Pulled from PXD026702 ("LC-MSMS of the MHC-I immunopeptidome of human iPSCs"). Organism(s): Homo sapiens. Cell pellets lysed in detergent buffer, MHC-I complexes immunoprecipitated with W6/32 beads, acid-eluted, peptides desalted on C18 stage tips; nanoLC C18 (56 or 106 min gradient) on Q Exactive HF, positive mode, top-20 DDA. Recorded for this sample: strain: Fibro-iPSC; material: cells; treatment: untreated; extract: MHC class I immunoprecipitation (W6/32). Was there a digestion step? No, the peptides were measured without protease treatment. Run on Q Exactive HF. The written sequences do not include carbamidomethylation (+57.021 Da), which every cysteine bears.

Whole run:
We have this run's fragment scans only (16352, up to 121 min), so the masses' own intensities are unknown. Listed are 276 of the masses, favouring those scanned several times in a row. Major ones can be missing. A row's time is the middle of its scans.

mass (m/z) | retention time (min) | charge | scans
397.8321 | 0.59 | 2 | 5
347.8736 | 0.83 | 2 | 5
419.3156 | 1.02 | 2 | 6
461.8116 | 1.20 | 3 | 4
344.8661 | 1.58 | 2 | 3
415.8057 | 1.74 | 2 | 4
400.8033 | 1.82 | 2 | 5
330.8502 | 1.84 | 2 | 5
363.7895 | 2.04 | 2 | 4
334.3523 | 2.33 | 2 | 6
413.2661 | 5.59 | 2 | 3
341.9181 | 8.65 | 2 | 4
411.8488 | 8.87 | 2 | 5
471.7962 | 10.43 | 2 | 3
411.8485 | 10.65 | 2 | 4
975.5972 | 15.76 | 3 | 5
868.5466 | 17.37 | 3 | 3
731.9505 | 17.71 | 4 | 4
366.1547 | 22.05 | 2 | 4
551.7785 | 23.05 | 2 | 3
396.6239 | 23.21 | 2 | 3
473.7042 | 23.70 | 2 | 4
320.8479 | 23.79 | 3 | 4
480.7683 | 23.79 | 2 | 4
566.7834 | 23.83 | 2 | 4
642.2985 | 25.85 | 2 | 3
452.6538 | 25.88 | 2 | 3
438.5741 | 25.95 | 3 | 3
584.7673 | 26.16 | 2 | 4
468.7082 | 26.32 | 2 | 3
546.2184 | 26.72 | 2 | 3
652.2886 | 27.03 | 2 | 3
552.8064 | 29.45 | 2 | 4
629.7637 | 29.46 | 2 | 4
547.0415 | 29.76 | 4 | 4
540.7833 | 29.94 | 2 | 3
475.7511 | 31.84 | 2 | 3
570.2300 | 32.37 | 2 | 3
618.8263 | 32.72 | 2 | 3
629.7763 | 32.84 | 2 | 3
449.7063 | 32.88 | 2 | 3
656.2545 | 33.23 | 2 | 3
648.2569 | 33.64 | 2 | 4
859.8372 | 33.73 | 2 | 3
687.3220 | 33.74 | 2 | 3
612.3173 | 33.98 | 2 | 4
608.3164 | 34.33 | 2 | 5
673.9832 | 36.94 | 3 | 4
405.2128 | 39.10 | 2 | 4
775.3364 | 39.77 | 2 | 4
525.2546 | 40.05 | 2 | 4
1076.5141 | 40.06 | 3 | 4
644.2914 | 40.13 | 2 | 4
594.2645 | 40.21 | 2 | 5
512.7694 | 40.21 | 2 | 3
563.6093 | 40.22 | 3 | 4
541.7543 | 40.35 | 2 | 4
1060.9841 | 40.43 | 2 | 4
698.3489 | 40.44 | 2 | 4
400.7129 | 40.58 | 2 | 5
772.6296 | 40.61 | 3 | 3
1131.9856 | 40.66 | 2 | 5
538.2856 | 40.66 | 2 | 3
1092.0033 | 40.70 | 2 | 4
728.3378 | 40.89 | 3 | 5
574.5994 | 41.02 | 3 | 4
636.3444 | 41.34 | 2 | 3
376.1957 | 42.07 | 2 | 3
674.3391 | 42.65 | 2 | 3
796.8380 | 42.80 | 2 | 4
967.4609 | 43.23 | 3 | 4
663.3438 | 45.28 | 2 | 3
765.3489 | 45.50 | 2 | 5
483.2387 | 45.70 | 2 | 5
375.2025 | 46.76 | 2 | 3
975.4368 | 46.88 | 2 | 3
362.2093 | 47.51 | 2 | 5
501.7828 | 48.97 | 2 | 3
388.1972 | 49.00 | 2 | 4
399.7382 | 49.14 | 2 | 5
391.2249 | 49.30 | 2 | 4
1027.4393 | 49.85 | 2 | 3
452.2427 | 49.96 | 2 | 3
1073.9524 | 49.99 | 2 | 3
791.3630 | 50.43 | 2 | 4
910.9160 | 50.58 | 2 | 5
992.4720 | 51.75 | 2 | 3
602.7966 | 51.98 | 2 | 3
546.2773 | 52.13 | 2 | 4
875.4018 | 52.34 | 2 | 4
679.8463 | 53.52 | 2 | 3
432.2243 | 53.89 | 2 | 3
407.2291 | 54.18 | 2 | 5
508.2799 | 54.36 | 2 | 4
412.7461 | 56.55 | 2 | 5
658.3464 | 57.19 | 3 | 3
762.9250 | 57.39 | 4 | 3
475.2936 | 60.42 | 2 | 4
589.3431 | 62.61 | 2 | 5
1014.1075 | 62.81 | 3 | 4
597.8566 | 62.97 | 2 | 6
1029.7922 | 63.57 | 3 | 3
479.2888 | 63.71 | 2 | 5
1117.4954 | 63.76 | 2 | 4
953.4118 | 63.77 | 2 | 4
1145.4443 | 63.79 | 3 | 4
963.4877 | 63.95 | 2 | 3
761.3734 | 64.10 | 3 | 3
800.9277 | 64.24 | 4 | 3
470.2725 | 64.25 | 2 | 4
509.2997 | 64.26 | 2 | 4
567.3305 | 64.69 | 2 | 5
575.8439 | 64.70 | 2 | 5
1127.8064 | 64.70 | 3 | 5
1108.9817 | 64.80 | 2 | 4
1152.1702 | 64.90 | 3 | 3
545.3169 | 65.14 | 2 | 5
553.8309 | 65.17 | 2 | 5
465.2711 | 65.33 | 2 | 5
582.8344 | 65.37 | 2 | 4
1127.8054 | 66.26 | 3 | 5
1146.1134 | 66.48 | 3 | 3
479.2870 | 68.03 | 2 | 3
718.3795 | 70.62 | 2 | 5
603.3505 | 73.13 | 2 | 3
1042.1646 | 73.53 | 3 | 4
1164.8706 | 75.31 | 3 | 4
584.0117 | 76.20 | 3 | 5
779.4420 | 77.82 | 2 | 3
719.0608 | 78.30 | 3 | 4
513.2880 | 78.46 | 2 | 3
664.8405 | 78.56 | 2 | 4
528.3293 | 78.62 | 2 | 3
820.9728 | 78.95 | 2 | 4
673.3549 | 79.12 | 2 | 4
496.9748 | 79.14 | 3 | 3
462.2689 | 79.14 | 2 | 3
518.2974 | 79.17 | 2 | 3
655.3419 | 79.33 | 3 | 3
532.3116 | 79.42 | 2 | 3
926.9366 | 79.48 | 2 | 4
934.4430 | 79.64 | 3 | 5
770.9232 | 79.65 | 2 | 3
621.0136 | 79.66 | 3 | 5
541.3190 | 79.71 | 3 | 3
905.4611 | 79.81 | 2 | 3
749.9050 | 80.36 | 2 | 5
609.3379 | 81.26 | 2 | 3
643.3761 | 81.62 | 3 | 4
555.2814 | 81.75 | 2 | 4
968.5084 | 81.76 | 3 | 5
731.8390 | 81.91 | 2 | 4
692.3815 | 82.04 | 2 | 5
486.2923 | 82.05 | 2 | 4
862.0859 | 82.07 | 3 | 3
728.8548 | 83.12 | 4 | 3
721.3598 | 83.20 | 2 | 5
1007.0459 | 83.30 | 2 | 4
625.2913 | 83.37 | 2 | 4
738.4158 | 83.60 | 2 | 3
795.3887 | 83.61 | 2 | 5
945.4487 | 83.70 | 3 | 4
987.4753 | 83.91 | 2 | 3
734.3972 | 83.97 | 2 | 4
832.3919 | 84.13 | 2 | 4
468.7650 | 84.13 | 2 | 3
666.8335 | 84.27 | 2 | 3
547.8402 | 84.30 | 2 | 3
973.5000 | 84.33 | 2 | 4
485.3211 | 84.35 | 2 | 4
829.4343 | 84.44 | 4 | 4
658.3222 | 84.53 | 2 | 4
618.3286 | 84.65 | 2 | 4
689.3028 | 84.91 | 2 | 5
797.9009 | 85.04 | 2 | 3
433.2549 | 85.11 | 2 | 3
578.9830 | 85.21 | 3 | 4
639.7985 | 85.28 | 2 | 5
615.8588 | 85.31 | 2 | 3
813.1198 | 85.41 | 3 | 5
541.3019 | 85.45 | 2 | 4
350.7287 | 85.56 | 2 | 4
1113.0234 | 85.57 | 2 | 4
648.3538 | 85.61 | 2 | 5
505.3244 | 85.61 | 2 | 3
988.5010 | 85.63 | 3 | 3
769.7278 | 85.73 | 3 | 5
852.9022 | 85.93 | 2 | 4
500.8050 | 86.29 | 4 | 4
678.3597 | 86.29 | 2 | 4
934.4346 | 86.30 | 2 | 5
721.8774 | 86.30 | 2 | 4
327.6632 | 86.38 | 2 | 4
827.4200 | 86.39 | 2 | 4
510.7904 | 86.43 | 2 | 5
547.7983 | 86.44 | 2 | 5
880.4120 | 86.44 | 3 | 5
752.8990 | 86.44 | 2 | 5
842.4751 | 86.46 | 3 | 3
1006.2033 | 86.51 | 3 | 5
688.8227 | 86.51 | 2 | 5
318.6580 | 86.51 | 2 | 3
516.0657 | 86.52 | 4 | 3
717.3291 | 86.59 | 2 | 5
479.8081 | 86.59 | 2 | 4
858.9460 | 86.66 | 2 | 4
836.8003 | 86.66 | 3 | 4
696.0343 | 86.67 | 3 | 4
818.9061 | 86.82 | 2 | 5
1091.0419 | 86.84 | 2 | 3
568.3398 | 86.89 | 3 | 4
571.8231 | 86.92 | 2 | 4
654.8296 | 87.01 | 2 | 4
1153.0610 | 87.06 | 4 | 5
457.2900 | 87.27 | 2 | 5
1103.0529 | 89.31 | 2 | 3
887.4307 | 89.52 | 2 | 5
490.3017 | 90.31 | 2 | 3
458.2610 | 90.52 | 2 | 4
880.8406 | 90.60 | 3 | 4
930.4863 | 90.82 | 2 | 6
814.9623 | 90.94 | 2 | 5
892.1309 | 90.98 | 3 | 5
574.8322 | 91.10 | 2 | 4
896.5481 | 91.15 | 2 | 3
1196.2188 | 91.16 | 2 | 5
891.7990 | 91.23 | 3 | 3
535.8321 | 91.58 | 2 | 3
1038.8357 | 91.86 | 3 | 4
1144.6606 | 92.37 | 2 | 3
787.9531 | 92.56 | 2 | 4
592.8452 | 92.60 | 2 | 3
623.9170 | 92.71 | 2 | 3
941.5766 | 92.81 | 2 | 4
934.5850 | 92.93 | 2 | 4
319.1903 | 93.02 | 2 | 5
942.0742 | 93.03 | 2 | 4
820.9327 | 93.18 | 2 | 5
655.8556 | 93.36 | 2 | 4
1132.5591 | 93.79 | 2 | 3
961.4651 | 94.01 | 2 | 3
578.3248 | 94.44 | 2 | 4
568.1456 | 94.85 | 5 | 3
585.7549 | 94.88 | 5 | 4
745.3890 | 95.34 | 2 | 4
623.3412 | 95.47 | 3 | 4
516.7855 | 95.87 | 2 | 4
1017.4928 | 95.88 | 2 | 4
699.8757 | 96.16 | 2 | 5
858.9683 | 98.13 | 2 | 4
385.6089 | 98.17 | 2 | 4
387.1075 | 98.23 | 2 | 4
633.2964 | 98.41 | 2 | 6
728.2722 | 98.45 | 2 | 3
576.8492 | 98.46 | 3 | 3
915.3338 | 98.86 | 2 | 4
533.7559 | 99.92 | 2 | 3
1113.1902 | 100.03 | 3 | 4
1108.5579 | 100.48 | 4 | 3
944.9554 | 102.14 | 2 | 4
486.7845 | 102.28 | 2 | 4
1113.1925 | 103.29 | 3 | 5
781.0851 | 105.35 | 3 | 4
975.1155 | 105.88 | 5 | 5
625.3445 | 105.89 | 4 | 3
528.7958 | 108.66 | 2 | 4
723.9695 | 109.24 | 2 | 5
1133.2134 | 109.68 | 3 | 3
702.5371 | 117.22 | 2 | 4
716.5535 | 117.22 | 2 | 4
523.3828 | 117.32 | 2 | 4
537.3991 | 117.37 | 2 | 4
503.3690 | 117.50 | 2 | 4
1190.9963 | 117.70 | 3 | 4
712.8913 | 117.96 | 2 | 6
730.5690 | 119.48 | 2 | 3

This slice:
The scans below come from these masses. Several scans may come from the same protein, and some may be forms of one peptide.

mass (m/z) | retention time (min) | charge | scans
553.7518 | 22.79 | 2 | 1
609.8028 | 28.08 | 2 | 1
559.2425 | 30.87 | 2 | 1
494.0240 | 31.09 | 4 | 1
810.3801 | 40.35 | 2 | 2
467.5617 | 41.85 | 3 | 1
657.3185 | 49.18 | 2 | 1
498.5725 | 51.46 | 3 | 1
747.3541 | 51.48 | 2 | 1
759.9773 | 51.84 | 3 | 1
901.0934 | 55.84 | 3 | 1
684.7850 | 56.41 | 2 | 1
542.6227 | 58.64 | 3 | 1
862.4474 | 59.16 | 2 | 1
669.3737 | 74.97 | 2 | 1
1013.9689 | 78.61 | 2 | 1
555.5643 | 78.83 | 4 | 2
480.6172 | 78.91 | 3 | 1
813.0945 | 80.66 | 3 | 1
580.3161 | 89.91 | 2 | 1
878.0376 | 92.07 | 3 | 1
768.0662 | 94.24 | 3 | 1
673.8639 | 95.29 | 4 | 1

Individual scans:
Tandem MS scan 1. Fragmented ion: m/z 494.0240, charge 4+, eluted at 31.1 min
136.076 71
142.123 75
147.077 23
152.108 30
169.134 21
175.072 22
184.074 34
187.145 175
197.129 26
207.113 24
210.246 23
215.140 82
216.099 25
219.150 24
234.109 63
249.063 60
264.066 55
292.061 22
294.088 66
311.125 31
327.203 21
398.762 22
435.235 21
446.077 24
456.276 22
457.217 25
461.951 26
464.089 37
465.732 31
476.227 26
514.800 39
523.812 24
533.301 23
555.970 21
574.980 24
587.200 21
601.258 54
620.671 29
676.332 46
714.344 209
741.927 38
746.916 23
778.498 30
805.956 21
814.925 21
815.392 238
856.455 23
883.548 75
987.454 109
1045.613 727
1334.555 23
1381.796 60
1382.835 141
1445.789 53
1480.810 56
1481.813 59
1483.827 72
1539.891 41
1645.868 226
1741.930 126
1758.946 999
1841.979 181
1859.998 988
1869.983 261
Peaks accounted for: 147.077 int SS-CO, 175.072 int SS, 187.145 a2, 197.129 b2-H2O, 215.140 b2, 216.099 int QS, 514.800 y10-NH3^2, 620.671 y17^3, 814.925 y15-NH3^2, 1045.613 y10, 1445.789 y13, 1645.868 y15, 1741.930 y16-NH3, 1758.946 y16, 1841.979 y17-H2O, 1859.998 y17
Candidates, best first:
1. LTIAEERDKRLAAKQSSG (confidence 0.90)

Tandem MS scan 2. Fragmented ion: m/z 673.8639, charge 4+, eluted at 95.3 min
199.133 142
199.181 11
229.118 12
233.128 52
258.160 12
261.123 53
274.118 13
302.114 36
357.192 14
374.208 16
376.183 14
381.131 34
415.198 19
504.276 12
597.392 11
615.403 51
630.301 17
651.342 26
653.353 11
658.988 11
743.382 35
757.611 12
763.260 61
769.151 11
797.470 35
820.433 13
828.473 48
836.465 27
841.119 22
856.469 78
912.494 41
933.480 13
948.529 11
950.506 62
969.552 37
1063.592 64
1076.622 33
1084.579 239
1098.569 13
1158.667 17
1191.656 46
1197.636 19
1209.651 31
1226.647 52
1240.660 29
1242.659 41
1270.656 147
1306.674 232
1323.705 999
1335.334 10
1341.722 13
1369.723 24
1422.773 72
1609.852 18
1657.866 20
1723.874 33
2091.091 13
Peaks accounted for: 229.118 int LD, 233.128 int PY-CO, 261.123 int PY, 274.118 int DW-CO, 302.114 int DW, 374.208 int PYI, 376.183 y3, 415.198 int LDW, 504.276 y4, 630.301 b5, 651.342 y5, 653.353 y11-H2O^2, 743.382 b6, 828.473 a7, 836.465 y7, 856.469 b7, 933.480 y8-NH3, 950.506 y8, 969.552 b8, 1063.592 y9, 1084.579 b9, 1226.647 y10, 1242.659 a10, 1270.656 b10, 1306.674 y11-NH3, 1323.705 y11, 1341.722 a11, 1369.723 b11, 1422.773 y12, 1723.874 y14
Candidates, best first:
1. ATDWRLILDWVPYINGKFKKDN (confidence 0.99)

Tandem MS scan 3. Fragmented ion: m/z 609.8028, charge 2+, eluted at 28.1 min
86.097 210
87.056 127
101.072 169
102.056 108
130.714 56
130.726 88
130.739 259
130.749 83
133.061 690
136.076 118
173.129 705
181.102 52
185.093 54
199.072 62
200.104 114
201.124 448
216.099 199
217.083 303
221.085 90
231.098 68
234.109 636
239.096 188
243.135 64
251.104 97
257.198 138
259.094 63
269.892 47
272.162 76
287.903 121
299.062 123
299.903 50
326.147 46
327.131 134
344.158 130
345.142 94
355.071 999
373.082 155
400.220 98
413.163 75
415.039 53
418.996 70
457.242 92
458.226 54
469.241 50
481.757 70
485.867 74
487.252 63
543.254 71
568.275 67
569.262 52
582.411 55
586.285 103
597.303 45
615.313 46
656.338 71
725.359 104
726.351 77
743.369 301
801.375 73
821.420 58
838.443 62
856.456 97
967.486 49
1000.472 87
Peaks accounted for: 86.097 Imm-L/I, 87.056 Imm-N, 101.072 Imm-Q, 102.056 Imm-E, 133.061 y1, 173.129 a2, 200.104 int AQ, 201.124 b2, 216.099 y2-H2O, 217.083 y2-NH3, 231.098 int ET, 234.109 y2, 243.135 int LE, 272.162 b3, 326.147 int QSQ-H2O, 344.158 int QSQ, 345.142 y3-H2O, 400.220 b4, 457.242 int SQQL, 458.226 y4-H2O, 469.241 b5-H2O, 487.252 b5, 586.285 y5-H2O, 597.303 b6-H2O, 615.313 b6, 725.359 b7-H2O, 726.351 b7-NH3, 743.369 b7, 801.375 y7-H2O, 838.443 b8-H2O, 856.456 b8, 967.486 b9-H2O, 1000.472 y9-H2O
Candidates, best first:
1. TVAQSQQLETN (confidence 0.99)

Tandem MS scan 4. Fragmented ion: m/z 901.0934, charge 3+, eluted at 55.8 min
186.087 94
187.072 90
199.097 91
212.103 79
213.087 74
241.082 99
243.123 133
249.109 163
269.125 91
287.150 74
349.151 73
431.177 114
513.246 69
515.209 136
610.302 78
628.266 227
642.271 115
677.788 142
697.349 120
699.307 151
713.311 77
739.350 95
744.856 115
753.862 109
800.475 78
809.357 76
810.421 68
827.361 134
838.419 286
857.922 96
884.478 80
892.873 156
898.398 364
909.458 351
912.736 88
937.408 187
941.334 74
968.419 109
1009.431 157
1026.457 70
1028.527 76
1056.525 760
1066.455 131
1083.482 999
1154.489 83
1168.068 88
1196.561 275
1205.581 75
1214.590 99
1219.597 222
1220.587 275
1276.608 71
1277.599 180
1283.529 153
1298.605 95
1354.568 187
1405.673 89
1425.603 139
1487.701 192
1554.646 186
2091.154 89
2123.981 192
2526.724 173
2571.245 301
Peaks accounted for: 186.087 int GQ, 349.151 int YGQ, 610.302 b9^2, 628.266 y5, 699.307 y6, 739.350 b5, 744.856 b12-NH3^2, 809.357 y7-H2O, 810.421 a6, 827.361 y7, 838.419 b6, 898.398 y8, 909.458 b7, 1009.431 y9-NH3, 1026.457 y9, 1028.527 a8, 1056.525 b8, 1066.455 y10-NH3, 1083.482 y10, 1196.561 y11, 1219.597 b9, 1276.608 b10, 1487.701 b12-H2O
Candidates, best first:
1. YYRQQVAFYGQTLGQAQAHSQEQ (confidence 0.99)

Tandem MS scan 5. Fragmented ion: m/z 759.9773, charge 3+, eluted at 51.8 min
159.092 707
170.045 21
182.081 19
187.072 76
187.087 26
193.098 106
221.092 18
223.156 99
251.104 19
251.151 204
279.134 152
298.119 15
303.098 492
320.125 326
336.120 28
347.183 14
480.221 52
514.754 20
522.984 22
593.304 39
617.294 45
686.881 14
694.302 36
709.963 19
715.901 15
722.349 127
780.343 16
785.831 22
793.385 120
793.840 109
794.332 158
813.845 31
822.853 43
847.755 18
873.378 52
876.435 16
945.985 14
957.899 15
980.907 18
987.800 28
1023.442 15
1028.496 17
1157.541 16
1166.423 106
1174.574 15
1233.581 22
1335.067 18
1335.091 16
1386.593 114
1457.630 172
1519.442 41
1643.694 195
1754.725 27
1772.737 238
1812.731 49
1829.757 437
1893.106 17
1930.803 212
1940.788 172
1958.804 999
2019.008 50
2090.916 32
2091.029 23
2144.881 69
Peaks accounted for: 159.092 Imm-W, 187.072 int DA, 223.156 a2, 251.151 b2, 320.125 y2, 347.183 b3-H2O, 480.221 b4, 593.304 b5, 722.349 b6, 793.385 b7, 793.840 b14^2, 813.845 b15-NH3^2, 1386.593 b12, 1457.630 b13, 1643.694 b15, 1754.725 b16-H2O, 1772.737 b16, 1812.731 b17-NH3, 1829.757 b17, 1930.803 a18, 1940.788 b18-H2O, 1958.804 b18, 2144.881 b19
Candidates, best first:
1. HLNDLEAPHEDDAEGEGEWD (confidence 0.99)

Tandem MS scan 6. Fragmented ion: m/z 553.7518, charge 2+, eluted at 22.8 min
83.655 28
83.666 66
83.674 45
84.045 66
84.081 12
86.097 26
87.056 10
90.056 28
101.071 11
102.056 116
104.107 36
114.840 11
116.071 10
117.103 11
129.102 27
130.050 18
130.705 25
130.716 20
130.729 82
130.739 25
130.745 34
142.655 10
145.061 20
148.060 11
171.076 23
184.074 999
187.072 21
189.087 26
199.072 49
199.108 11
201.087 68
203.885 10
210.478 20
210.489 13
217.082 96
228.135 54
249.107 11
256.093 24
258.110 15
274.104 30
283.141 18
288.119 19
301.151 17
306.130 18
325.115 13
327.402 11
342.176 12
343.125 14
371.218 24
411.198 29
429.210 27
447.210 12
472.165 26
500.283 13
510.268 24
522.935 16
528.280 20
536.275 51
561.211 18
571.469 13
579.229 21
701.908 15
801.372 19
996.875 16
Peaks accounted for: 84.045 Imm-E-H2O, 87.056 Imm-N, 90.056 y1, 101.071 Imm-Q, 102.056 Imm-E, 201.087 y2-H2O, 228.135 b2, 288.119 y3-H2O, 306.130 y3, 342.176 b3, 411.198 b4-H2O, 429.210 b4, 500.283 a5, 510.268 b5-H2O, 528.280 b5, 561.211 y6-H2O, 579.229 y6, 801.372 b8
Candidates, best first:
1. VQNSVSGESEA (confidence 0.90)

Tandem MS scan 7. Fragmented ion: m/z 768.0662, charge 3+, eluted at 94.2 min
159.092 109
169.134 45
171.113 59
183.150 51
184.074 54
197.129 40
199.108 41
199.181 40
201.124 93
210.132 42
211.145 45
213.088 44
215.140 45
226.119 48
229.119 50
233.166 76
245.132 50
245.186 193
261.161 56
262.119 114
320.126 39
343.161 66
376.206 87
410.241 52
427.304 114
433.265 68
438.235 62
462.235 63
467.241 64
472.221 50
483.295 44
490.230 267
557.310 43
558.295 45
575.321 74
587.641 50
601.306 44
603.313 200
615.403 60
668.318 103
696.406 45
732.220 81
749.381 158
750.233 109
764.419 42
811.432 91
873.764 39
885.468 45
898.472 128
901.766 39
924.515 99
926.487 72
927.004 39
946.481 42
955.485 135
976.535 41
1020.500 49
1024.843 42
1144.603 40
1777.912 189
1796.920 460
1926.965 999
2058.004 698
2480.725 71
Peaks accounted for: 171.113 a2, 199.108 b2, 201.124 int DI-CO, 229.119 int DI, 245.132 int ML, 245.186 y2, 320.126 int TSM, 696.406 b7, 811.432 b8, 898.472 b17^2, 924.515 b9, 1020.500 b19-H2O^2, 1144.603 b11, 1777.912 b17-H2O, 1926.965 b18, 2058.004 b19
Candidates, best first:
1. PTGKQLADIGYKTFSTSMMLL (confidence 0.90)

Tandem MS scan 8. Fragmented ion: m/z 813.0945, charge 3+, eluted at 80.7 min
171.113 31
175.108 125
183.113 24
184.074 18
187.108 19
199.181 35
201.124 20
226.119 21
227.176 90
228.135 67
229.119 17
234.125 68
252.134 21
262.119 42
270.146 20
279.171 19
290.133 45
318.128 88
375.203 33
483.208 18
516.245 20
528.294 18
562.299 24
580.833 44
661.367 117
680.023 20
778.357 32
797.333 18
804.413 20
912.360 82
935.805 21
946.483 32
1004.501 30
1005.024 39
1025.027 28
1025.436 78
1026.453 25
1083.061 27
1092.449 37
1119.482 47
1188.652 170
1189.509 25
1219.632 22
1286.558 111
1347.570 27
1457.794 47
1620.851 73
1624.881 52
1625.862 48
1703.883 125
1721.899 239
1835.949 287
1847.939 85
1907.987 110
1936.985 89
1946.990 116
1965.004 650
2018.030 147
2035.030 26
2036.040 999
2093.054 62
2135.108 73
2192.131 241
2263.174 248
Peaks accounted for: 171.113 int AV, 175.108 y2, 228.135 y3-H2O, 252.134 int PTA-H2O, 270.146 int PTA, 528.294 int VKNW, 562.299 b4, 661.367 b5, 1188.652 b9, 1457.794 b12, 1620.851 b13, 1703.883 b14-H2O, 1721.899 b14, 1907.987 b15, 1946.990 b16-H2O, 1965.004 b16, 2018.030 b17-H2O, 2036.040 b17, 2135.108 b18, 2192.131 b19, 2263.174 b20
Candidates, best first:
1. YRELVKNWVPTAYTWGAVGAVG (confidence 0.99)

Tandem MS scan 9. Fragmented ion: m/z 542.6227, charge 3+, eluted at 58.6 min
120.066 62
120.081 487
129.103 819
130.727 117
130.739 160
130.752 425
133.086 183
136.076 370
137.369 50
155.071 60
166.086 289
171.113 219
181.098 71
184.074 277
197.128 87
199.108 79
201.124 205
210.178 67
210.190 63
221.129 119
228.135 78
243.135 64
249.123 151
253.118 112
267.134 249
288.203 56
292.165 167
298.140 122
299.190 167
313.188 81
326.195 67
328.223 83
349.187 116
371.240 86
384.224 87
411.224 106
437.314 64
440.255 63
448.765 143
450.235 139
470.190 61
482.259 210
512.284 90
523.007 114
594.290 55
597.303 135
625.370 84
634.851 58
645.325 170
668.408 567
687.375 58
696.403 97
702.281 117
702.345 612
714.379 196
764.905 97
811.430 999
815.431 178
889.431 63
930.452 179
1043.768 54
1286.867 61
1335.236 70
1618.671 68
Against scan 7, this peptide measures about 676.33 Da lighter. Shared peaks include scan 7's b2, b7 and b8.
Peaks accounted for: 120.081 Imm-F, 136.076 Imm-Y, 171.113 a2, 181.098 b2-H2O, 199.108 b2, 221.129 int TF-CO, 228.135 a3, 249.123 int TF, 253.118 y2, 292.165 int YK, 313.188 b6^2, 349.187 int GYK, 384.224 b4, 450.235 int GYKT, 482.259 y4, 512.284 b5, 625.370 b6, 645.325 y5, 668.408 a7, 687.375 b13^2, 696.403 b7, 702.345 y6, 714.379 y13^2, 764.905 y14^2, 811.430 b8, 815.431 y7, 930.452 y8
Candidates, best first:
1. PTGKQLADIGYKTFS (confidence 0.99)

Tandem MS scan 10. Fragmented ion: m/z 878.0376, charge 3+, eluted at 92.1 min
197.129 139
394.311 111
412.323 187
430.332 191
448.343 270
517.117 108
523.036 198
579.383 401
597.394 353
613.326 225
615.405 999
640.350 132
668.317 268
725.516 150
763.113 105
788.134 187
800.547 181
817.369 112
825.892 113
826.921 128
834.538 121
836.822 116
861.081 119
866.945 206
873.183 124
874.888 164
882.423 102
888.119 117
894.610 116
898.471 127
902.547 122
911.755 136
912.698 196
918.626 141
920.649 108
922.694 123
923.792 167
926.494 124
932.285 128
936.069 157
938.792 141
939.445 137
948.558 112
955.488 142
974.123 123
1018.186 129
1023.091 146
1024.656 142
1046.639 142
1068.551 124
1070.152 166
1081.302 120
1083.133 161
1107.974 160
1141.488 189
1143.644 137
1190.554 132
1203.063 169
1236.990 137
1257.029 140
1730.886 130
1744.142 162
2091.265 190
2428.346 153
Peaks accounted for: none made
Candidates, best first: no peptide assigned

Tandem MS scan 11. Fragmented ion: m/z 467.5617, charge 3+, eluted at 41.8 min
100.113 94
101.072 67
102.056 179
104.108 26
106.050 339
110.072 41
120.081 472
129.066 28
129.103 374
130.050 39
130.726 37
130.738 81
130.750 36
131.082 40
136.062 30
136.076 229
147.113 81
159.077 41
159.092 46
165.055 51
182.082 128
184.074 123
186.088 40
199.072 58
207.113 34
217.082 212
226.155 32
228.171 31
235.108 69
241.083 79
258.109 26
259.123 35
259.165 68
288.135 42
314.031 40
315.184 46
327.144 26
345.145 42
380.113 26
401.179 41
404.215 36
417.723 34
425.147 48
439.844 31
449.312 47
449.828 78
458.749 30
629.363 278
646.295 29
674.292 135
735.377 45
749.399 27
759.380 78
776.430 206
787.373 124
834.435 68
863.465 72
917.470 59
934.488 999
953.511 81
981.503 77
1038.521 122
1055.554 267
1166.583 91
Peaks accounted for: 101.072 Imm-Q, 102.056 Imm-E, 106.050 y1, 120.081 Imm-F, 217.082 y2-H2O, 228.171 b2, 345.145 y3-H2O, 417.723 b7^2, 834.435 b7, 953.511 a8, 981.503 b8, 1038.521 b9, 1166.583 b10
Candidates, best first:
1. VKKFSEDFGQES (confidence 0.99)

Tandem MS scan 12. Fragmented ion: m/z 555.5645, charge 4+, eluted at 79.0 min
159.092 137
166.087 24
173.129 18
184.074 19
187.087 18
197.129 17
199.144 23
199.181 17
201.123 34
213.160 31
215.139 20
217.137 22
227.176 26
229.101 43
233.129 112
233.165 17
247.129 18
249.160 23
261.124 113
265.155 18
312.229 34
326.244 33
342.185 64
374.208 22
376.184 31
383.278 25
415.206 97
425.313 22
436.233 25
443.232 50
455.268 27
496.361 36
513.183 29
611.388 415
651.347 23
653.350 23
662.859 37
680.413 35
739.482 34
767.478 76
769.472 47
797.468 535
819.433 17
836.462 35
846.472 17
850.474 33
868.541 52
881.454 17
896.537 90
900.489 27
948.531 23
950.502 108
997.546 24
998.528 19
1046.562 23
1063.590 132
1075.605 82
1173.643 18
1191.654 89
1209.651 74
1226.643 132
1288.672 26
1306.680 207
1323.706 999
Against scan 2, this peptide measures about 473.20 Da lighter. Shared peaks include scan 2's y3, y5, y7, y8, y9, y10 and y11. Moved by the same mass: scan 2's b7 to 383.278 (b3 here), b8 to 496.361 (b4 here), b9 to 611.388 (b5 here), b10 to 797.468 (b6 here), b11 to 896.537 (b7 here).
Peaks accounted for: 159.092 Imm-W, 197.129 int VP, 199.181 int LI-CO, 227.176 int LI, 233.129 int PY-CO, 261.124 int PY, 374.208 int PYI, 376.184 y3, 383.278 b3, 496.361 b4, 611.388 b5, 651.347 y5, 653.350 y11-H2O^2, 769.472 a6, 797.468 b6, 819.433 y7-NH3, 836.462 y7, 868.541 a7, 896.537 b7, 950.502 y8, 1046.562 y9-NH3, 1063.590 y9, 1226.643 y10, 1306.680 y11-NH3, 1323.706 y11
Candidates, best first:
1. RLILDWVPYINGKFKKDN (confidence 0.99)

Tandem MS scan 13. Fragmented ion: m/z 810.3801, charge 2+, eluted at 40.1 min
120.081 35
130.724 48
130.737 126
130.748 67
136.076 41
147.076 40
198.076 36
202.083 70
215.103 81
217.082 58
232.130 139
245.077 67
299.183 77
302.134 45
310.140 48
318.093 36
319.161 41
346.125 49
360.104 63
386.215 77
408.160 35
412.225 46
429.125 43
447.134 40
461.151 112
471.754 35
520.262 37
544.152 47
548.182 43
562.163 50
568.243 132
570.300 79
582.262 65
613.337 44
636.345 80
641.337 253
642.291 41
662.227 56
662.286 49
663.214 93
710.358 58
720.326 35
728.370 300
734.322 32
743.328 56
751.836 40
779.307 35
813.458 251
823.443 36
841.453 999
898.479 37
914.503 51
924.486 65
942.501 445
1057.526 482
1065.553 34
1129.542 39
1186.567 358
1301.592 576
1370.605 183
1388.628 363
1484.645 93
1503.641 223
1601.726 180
Peaks accounted for: 202.083 int SN, 215.103 y2-NH3, 217.082 int TD, 232.130 y2, 245.077 int DE, 299.183 b3, 302.134 y3-NH3, 319.161 y3, 346.125 int TDE, 360.104 int DED, 386.215 b4, 412.225 b9-H2O^2, 447.134 int DEDS, 461.151 int TDED, 471.754 b10^2, 520.262 b11-H2O^2, 570.300 b6, 613.337 a7, 641.337 b7, 642.291 b13-H2O^2, 710.358 b8-H2O, 728.370 b8, 743.328 b15-NH3^2, 751.836 b15^2, 779.307 y7, 813.458 a9, 823.443 b9-H2O, 841.453 b9, 914.503 a10, 924.486 b10-H2O, 942.501 b10, 1057.526 b11, 1186.567 b12, 1301.592 b13, 1388.628 b14
Candidates, best first:
1. AARSPSASITDEDSNV (confidence 0.99)

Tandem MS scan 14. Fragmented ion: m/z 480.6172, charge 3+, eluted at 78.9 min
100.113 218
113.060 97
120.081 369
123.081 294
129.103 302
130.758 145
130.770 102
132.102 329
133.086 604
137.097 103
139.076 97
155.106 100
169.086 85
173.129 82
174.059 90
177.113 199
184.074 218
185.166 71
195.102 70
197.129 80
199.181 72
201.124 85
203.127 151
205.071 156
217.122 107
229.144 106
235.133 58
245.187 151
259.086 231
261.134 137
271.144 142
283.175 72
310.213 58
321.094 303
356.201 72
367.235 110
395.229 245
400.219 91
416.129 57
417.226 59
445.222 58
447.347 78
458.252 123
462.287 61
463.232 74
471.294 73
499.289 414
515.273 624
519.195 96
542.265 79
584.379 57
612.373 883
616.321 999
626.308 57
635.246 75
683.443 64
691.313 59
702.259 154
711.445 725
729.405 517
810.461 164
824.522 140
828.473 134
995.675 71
Peaks accounted for: 356.201 y6-H2O^2, 400.219 b4, 458.252 y3, 471.294 a5, 499.289 b5, 515.273 y4, 584.379 a6, 612.373 b6, 616.321 y5, 683.443 a7, 711.445 b7, 729.405 y6, 810.461 y7-H2O, 824.522 b8, 828.473 y7
Candidates, best first:
1. KGDVVIVLTGWRP (confidence 0.99)

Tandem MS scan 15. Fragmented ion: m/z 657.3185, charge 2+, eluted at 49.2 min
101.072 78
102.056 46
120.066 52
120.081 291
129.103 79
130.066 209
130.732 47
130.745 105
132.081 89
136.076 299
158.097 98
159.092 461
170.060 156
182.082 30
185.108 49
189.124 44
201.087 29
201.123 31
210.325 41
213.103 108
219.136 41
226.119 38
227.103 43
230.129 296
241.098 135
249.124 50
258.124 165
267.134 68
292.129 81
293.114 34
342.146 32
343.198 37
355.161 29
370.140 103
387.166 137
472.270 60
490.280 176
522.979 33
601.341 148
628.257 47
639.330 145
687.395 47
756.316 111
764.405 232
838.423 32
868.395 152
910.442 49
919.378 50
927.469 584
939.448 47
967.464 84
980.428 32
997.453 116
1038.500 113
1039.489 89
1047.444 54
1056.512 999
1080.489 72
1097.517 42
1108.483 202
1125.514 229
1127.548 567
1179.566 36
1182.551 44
Peaks accounted for: 101.072 Imm-Q, 102.056 Imm-E, 136.076 Imm-Y, 159.092 Imm-W, 189.124 y2, 201.087 int AE, 230.129 a2, 258.124 b2, 293.114 int EY, 387.166 b3, 601.341 y5, 764.405 y6, 910.442 y7-NH3, 927.469 y7, 980.428 b7-NH3, 997.453 b7, 1038.500 y8-H2O, 1039.489 y8-NH3, 1056.512 y8, 1097.517 a8, 1108.483 b8-NH3, 1125.514 b8, 1127.548 y9
Candidates, best first:
1. WAEYYRQQVA (confidence 0.99)

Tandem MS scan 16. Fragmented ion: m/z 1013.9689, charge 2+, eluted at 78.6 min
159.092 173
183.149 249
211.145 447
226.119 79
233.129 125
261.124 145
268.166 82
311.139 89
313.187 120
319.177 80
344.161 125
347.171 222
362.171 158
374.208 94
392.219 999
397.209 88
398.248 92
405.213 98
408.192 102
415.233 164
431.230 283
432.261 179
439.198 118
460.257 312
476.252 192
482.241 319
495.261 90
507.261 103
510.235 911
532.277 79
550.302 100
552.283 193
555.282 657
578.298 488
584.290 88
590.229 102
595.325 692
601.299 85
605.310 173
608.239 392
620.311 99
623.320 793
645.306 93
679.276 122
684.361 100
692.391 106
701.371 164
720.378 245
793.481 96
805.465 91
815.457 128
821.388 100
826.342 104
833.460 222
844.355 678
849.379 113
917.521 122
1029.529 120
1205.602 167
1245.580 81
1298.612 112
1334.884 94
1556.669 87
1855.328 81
Peaks accounted for: none made
Candidates, best first: none found

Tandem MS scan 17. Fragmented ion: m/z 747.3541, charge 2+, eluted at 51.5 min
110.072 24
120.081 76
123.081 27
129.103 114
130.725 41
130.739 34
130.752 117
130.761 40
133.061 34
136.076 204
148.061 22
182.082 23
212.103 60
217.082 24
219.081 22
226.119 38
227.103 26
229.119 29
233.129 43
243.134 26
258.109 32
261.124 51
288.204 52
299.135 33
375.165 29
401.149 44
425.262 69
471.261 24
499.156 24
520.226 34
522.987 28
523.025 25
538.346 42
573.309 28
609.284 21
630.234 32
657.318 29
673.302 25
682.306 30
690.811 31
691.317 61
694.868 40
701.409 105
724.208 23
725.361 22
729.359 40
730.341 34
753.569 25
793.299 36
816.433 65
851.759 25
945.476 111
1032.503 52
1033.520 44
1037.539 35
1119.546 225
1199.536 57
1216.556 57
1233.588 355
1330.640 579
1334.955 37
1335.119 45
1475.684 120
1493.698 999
Peaks accounted for: 110.072 Imm-H, 136.076 Imm-Y, 212.103 int PN, 217.082 int SE, 233.129 a2, 261.124 b2, 288.204 y2, 299.135 int PNS, 375.165 b3, 425.262 y3, 538.346 y4, 630.234 int PNSSED, 657.318 y11-NH3^2, 673.302 b11-NH3^2, 701.409 y5, 793.299 b7, 816.433 y6, 945.476 y7, 1032.503 y8, 1119.546 y9, 1216.556 y10-NH3, 1233.588 y10, 1330.640 y11, 1493.698 precursor
Candidates, best first:
1. YPNSSEDYIHRI (confidence 0.99)

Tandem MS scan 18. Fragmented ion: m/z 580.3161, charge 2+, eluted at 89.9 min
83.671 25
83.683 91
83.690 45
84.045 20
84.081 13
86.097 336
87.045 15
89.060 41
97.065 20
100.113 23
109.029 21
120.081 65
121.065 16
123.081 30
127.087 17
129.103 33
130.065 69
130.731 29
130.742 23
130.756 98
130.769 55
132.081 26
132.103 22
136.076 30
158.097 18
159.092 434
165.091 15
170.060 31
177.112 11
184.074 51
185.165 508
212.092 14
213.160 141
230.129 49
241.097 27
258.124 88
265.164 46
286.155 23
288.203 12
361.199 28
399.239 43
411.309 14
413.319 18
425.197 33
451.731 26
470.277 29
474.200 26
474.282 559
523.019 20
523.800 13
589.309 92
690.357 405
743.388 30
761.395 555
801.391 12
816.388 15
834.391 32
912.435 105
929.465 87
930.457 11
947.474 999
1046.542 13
Peaks accounted for: 86.097 Imm-L/I, 132.103 y1, 159.092 Imm-W, 185.165 a2, 213.160 b2, 230.129 int WA-CO, 258.124 int WA, 286.155 y4-H2O^2, 288.203 y2, 399.239 b3, 470.277 b4, 474.200 int WATD, 474.282 y3, 589.309 y4, 690.357 y5, 743.388 y6-H2O, 761.395 y6, 929.465 y7-H2O, 947.474 y7, 1046.542 y8
Candidates, best first:
1. LVWATDWRL (confidence 0.99)

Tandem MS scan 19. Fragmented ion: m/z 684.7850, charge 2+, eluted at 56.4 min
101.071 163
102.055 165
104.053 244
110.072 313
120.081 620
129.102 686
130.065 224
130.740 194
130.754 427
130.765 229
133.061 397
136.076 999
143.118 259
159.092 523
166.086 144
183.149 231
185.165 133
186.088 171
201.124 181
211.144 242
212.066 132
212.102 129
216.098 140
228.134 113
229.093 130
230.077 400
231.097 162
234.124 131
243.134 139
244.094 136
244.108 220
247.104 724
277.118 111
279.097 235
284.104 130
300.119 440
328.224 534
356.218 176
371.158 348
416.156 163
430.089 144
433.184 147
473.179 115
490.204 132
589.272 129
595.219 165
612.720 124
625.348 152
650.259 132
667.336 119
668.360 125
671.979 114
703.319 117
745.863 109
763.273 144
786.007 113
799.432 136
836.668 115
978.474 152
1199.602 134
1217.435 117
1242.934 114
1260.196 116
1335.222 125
Peaks accounted for: 104.053 Imm-M, 133.061 y1, 136.076 Imm-Y, 159.092 Imm-W, 229.093 y2-H2O, 230.077 y2-NH3, 247.104 y2, 279.097 b2, 416.156 y3-NH3, 433.184 y3, 473.179 y4-NH3, 490.204 y4, 589.272 y5, 595.219 b5, 703.319 y6, 763.273 b7-NH3
Candidates, best first:
1. YDMNAANVGWNN (confidence 0.99)

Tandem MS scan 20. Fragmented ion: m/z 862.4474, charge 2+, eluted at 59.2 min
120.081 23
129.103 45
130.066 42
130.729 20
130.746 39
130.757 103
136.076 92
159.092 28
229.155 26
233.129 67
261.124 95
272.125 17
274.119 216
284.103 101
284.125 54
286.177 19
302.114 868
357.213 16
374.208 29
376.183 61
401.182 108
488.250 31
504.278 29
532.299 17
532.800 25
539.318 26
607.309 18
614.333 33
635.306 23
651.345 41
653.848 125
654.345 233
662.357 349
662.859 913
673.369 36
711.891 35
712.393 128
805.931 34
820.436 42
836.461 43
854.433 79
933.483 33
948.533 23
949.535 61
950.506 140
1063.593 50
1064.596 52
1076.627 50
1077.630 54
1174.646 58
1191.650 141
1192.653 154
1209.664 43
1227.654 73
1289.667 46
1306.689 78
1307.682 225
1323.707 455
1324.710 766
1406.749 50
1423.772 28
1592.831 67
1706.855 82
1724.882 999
Compared with scan 12, this peptide measures about 495.35 Da lighter. Shared peaks include scan 12's y3, y5, y7, y8, y9 and y11. Moved by the same mass: that scan's b6 to 302.114 (b2 here), b7 to 401.182 (b3 here).
Peaks accounted for: 120.081 Imm-F, 136.076 Imm-Y, 159.092 Imm-W, 274.119 a2, 284.103 b2-H2O, 302.114 b2, 374.208 int PYI, 376.183 y3, 401.182 b3, 488.250 int PYIN, 504.278 y4, 532.299 y9^2, 651.345 y5, 653.848 y11-NH3^2, 662.357 y11^2, 673.369 int PYINGK, 711.891 y12^2, 836.461 y7, 933.483 y8-NH3, 950.506 y8, 1063.593 y9, 1064.596 y9 isotope, 1306.689 y11-NH3, 1323.707 y11
Candidates, best first:
1. DWVPYINGKFKKDN (confidence 0.99)

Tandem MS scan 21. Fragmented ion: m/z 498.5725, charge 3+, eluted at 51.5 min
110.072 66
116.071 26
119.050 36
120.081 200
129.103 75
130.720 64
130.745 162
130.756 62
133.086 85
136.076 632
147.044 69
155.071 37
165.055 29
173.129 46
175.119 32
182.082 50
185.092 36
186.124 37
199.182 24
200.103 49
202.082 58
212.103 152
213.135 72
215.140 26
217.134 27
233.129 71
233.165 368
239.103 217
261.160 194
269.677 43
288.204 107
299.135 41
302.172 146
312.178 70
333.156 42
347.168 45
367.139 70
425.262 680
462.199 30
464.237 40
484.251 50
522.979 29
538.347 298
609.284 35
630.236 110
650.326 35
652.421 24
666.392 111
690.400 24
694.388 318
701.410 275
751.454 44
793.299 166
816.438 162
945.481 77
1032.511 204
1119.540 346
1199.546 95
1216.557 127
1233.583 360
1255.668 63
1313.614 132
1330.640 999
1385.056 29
The same neutral mass as scan 17, in a different charge state and at about the same time. Shared peaks include that scan's y4, y5, y6, y7, y8, y9, y10 and y11.
Peaks accounted for: 110.072 Imm-H, 136.076 Imm-Y, 202.082 int NS, 212.103 int PN, 213.135 y3^2, 233.129 a2, 269.677 y4^2, 288.204 y2, 299.135 int PNS, 347.168 a3, 425.262 y3, 462.199 b4, 464.237 y7-H2O^2, 538.347 y4, 630.236 int PNSSED, 701.410 y5, 793.299 b7, 816.438 y6, 945.481 y7, 1032.511 y8, 1119.540 y9, 1216.557 y10-NH3, 1233.583 y10, 1313.614 y11-NH3, 1330.640 y11
Candidates, best first:
1. YPNSSEDYIHRI (confidence 0.99)

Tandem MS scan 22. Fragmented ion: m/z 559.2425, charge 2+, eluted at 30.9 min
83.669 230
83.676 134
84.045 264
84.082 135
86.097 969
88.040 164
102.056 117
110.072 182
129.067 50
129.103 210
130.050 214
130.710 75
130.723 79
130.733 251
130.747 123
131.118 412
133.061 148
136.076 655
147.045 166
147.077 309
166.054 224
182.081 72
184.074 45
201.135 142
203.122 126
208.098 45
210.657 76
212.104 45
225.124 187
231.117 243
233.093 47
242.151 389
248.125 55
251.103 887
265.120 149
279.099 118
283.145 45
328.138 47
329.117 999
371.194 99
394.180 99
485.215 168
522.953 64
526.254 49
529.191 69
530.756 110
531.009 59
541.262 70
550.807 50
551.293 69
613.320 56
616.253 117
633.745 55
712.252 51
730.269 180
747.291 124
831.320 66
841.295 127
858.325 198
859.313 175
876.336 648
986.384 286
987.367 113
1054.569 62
Peaks accounted for: 84.045 Imm-E-H2O, 86.097 Imm-L/I, 102.056 Imm-E, 110.072 Imm-H, 129.067 y1-H2O, 130.050 y1-NH3, 147.077 y1, 225.124 b2-NH3, 242.151 b2, 371.194 b3, 485.215 y4, 529.191 int EMMH, 616.253 y5, 730.269 y6-NH3, 747.291 y6, 858.325 y7-H2O, 859.313 y7-NH3, 876.336 y7, 986.384 y8-H2O, 987.367 y8-NH3
Candidates, best first:
1. LQEMMHSNQ (confidence 0.95)

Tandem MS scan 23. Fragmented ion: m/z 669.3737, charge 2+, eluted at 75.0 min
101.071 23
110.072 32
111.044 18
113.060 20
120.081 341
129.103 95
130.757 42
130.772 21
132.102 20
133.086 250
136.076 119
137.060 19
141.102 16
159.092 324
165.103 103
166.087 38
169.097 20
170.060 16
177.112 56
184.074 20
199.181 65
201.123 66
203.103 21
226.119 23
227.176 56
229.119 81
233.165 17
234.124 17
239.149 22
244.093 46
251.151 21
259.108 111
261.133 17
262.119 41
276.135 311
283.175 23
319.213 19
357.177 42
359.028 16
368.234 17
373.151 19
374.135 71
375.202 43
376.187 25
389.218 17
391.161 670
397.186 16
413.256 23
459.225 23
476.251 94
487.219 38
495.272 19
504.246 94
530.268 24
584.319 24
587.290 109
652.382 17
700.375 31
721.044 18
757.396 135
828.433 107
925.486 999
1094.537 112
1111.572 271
Peaks accounted for: 141.102 int PA-CO, 159.092 Imm-W, 169.097 int PA, 199.181 a2, 226.119 int PAG, 227.176 b2, 413.256 b3, 530.268 y6, 587.290 y7, 700.375 y8, 757.396 y9, 828.433 y10, 925.486 y11, 1094.537 y12-NH3, 1111.572 y12
Candidates, best first:
1. LLWPAGLGGPGGSR (confidence 0.99)

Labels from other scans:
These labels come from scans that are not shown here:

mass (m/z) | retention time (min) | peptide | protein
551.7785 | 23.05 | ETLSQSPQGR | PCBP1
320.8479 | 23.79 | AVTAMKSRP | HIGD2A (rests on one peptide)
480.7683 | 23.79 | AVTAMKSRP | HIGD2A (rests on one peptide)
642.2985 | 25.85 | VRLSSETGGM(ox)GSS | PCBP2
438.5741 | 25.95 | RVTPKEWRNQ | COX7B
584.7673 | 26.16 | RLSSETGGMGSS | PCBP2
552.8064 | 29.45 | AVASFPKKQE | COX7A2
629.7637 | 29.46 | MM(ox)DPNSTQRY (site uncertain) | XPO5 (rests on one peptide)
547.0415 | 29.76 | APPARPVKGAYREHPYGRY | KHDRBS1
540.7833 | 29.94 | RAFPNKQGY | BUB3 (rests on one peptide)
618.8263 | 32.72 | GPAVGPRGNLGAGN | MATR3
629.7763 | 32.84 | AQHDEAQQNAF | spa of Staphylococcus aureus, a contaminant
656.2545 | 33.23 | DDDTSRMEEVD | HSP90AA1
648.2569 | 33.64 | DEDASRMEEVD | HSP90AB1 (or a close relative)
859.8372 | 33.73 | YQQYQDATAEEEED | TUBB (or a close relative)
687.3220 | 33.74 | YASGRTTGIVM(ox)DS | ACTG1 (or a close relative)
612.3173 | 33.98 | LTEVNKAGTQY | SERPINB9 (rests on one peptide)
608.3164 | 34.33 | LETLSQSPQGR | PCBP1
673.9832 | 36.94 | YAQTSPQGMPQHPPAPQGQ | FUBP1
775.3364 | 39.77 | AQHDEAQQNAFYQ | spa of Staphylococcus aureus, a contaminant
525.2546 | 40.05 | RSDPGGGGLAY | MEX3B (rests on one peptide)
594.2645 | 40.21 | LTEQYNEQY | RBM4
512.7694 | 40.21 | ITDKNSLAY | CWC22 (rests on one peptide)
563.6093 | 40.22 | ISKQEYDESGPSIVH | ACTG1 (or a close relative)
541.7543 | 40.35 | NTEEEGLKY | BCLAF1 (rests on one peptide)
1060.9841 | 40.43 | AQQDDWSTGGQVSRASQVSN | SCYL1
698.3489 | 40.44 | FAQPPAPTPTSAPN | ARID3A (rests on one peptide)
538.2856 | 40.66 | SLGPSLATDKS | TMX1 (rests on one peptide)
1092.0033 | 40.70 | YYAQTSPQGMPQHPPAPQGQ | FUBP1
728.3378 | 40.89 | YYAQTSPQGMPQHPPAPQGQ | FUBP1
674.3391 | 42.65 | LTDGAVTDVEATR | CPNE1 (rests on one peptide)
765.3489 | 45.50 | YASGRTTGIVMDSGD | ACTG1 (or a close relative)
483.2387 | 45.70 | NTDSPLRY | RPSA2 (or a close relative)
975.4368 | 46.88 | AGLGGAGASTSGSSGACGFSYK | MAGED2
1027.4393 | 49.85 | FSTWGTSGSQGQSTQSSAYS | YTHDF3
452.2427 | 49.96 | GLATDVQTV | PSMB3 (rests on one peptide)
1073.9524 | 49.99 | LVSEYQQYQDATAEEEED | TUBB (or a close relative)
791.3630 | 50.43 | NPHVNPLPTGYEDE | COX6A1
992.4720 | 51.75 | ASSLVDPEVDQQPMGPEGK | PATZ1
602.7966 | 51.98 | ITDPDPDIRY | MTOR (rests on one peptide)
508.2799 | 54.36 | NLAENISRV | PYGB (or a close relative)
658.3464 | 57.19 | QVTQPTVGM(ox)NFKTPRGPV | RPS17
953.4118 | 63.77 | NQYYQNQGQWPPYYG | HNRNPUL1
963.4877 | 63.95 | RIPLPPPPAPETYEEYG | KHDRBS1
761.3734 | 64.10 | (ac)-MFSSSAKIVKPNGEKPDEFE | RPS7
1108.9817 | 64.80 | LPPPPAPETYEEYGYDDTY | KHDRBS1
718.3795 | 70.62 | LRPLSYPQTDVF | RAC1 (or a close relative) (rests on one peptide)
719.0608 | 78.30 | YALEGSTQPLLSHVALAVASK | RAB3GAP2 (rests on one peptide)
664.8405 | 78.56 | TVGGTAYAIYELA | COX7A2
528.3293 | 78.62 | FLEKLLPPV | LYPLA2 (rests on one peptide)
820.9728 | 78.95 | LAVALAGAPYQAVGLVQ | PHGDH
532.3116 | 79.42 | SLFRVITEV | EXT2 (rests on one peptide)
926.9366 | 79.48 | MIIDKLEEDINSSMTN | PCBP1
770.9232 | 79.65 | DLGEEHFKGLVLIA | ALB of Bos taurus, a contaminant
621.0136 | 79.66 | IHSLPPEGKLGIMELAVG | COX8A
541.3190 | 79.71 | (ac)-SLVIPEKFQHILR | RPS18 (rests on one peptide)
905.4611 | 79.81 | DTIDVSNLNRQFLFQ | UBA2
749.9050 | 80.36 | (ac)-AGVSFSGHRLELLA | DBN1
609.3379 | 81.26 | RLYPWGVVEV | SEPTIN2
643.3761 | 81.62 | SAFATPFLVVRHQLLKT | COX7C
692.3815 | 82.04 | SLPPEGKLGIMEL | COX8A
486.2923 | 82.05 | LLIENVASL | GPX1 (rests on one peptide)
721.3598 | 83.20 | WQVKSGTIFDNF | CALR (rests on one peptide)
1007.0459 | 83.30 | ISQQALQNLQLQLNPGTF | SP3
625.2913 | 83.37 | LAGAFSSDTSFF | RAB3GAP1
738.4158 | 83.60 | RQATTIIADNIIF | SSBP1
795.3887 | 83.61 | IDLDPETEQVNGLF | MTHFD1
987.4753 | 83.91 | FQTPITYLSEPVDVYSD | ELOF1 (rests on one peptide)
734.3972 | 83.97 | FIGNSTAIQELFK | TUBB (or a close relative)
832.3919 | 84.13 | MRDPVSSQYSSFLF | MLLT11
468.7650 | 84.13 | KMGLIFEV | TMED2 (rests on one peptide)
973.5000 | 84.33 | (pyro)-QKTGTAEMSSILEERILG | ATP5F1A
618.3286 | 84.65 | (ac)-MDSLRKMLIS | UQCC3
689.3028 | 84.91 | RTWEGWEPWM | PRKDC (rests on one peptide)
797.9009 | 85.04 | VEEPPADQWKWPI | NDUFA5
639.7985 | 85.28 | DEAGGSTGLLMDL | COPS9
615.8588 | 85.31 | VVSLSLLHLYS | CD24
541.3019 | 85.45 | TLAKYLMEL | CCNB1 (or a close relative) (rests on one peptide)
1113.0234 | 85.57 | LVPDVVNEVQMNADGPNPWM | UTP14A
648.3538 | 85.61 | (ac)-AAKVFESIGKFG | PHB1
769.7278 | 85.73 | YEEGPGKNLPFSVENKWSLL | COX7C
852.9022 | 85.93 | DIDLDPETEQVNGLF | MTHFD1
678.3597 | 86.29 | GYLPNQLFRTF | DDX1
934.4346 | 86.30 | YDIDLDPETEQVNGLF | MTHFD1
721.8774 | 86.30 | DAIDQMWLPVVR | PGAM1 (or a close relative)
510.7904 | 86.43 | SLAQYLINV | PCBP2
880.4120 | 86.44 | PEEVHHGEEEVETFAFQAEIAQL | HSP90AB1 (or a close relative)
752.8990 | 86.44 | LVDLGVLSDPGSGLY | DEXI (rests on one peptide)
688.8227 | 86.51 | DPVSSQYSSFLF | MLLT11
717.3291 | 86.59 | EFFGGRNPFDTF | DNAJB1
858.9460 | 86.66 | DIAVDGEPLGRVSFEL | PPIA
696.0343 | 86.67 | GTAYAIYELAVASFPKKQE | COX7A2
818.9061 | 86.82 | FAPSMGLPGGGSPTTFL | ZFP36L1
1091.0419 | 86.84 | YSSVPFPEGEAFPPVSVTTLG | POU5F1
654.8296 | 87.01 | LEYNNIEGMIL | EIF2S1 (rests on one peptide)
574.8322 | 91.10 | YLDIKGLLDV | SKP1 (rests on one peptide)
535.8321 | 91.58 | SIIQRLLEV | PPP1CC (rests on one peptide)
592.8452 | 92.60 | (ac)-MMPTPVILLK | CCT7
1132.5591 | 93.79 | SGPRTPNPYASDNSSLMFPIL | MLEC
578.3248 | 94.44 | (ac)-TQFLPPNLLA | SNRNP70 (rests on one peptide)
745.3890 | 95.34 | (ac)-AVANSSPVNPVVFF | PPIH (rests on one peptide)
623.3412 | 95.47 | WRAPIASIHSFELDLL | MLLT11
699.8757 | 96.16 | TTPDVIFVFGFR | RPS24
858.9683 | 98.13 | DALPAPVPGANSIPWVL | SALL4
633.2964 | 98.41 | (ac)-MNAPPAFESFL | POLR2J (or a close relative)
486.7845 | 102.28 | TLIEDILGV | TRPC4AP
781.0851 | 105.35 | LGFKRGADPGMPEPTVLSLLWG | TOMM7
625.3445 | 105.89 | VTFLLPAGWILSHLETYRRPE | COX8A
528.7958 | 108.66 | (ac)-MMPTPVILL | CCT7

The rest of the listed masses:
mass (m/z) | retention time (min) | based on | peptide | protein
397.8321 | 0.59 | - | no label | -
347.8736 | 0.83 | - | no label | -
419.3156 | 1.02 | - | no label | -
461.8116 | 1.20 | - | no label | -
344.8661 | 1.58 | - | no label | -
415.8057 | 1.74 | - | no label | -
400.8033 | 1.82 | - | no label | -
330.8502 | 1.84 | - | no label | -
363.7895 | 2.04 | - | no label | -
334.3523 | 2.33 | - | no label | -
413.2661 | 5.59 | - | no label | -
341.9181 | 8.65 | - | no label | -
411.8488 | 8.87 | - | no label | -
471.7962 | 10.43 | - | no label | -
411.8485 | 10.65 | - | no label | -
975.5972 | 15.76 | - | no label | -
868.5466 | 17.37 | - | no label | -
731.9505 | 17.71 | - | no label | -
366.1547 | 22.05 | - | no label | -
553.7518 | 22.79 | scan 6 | VQNSVSGESEA | MOB4
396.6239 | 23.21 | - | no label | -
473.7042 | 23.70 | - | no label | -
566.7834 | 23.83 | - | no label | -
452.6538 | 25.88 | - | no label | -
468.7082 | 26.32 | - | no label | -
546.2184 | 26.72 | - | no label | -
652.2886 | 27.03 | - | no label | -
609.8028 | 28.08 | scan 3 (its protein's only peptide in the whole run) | TVAQSQQLETN | RFC3 (rests on one peptide)
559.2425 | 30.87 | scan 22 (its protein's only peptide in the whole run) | LQEMMHSNQ | DDX20 (rests on one peptide)
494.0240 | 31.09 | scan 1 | LTIAEERDKRLAAKQSSG | RPS4X (or a close relative)
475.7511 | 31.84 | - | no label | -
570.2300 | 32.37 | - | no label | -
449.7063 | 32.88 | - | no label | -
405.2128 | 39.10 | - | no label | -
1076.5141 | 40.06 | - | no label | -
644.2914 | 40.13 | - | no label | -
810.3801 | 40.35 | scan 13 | AARSPSASITDEDSNV | PPFIBP1
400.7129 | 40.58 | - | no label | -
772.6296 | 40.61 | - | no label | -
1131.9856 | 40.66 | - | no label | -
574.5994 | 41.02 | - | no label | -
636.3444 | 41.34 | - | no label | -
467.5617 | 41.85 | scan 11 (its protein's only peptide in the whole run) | VKKFSEDFGQES | VPS4A (rests on one peptide)
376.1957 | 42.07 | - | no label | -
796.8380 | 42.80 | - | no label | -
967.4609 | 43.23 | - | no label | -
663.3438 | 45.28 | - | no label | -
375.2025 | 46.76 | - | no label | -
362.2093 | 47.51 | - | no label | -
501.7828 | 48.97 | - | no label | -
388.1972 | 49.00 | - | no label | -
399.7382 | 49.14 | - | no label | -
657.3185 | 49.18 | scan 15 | WAEYYRQQVA | FUBP3
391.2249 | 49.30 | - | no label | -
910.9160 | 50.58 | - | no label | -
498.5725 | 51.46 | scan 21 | YPNSSEDYIHRI | DDX5
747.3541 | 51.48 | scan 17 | YPNSSEDYIHRI | DDX5
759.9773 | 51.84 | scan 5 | HLNDLEAPHEDDAEGEGEWD | TCF25
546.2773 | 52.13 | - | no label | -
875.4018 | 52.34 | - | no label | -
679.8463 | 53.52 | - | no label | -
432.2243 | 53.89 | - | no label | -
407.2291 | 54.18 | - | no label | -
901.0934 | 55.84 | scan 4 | YYRQQVAFYGQTLGQAQAHSQEQ | FUBP3
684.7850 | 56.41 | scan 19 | YDMNAANVGWNN | MIF
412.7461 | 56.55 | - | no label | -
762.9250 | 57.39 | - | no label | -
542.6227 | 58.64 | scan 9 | PTGKQLADIGYKTFS | COX14
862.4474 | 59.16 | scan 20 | DWVPYINGKFKKDN | UQCR11
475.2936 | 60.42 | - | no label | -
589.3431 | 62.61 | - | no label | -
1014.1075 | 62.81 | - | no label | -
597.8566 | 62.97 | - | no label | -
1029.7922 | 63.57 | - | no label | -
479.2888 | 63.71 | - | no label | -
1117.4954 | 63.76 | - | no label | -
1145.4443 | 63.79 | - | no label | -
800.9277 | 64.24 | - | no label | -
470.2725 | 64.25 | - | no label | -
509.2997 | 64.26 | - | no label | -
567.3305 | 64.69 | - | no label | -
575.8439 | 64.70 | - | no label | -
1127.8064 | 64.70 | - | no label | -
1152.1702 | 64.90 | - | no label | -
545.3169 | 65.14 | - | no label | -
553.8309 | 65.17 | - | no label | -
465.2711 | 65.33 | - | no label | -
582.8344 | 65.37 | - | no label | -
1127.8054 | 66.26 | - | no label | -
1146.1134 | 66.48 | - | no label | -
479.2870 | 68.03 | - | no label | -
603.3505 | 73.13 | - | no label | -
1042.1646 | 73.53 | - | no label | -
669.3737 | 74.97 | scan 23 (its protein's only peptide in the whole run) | LLWPAGLGGPGGSR | VARS1 (rests on one peptide)
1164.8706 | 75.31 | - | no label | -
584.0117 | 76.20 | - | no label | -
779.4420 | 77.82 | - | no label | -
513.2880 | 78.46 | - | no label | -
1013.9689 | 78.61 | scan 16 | no label | -
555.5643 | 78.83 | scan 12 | RLILDWVPYINGKFKKDN | UQCR11
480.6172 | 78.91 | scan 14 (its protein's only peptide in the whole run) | KGDVVIVLTGWRP | PKM (rests on one peptide)
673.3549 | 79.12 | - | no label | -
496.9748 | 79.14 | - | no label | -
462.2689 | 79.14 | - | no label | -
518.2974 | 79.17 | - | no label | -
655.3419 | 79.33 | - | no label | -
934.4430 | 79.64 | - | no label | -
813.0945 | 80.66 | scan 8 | YRELVKNWVPTAYTWGAVGAVG | UQCR11
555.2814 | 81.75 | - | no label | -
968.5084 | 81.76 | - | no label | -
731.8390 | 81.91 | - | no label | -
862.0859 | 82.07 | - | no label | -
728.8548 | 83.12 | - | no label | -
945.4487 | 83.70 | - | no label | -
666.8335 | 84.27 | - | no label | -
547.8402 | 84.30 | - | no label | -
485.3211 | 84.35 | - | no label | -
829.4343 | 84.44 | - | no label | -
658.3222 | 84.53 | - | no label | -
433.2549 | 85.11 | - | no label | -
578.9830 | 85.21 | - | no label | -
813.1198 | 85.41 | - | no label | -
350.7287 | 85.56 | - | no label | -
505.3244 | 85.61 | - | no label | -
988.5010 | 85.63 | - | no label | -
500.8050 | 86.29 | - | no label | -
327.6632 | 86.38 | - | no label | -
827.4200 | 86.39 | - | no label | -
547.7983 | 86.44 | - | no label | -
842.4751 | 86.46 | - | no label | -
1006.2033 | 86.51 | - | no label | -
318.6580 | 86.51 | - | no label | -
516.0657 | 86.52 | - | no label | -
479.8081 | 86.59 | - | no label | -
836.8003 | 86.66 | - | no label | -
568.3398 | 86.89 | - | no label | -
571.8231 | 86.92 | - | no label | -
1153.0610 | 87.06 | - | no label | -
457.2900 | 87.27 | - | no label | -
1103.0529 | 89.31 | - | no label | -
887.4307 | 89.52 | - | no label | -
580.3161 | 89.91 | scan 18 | LVWATDWRL | UQCR11
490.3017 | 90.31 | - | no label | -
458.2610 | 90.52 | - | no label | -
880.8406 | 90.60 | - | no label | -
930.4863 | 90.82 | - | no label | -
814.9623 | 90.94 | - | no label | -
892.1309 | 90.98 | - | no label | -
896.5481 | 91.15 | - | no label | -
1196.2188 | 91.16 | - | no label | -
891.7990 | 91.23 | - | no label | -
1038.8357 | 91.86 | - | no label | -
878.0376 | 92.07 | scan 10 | no label | -
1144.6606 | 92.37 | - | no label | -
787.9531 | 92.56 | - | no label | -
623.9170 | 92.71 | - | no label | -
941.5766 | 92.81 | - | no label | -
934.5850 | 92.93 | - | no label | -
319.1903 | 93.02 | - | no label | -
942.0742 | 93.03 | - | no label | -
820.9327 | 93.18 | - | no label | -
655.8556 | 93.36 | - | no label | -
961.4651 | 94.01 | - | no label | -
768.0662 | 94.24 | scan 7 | PTGKQLADIGYKTFSTSMMLL | COX14
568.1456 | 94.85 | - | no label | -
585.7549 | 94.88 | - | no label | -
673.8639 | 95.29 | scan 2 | ATDWRLILDWVPYINGKFKKDN | UQCR11
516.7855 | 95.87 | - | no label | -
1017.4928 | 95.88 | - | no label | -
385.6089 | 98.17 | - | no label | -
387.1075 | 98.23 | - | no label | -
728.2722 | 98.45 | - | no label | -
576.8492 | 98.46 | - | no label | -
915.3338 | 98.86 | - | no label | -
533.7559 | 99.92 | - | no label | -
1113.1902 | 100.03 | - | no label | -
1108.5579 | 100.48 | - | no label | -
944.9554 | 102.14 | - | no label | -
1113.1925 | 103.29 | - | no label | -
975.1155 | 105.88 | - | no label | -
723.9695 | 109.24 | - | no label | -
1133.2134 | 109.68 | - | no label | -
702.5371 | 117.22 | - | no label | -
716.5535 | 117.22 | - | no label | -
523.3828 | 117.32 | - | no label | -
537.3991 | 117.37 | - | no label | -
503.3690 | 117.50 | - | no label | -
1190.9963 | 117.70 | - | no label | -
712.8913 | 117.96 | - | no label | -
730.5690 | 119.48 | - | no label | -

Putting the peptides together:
- Scans 2, 8, 12, 18 and 20: 5 peptides of Cytochrome b-c1 complex subunit 10 (UQCR11, O14957). These scans cover residues 10-56 of its 56 residues.
- Scans 4 and 15: 2 peptides of Far upstream element-binding protein 3 (FUBP3, Q96I24). These scans cover residues 547-572 of its 572 residues.
- Scans 7 and 9: 2 peptides of Cytochrome c oxidase assembly protein COX14 (COX14, Q96I36). These scans cover residues 2-22 of its 57 residues.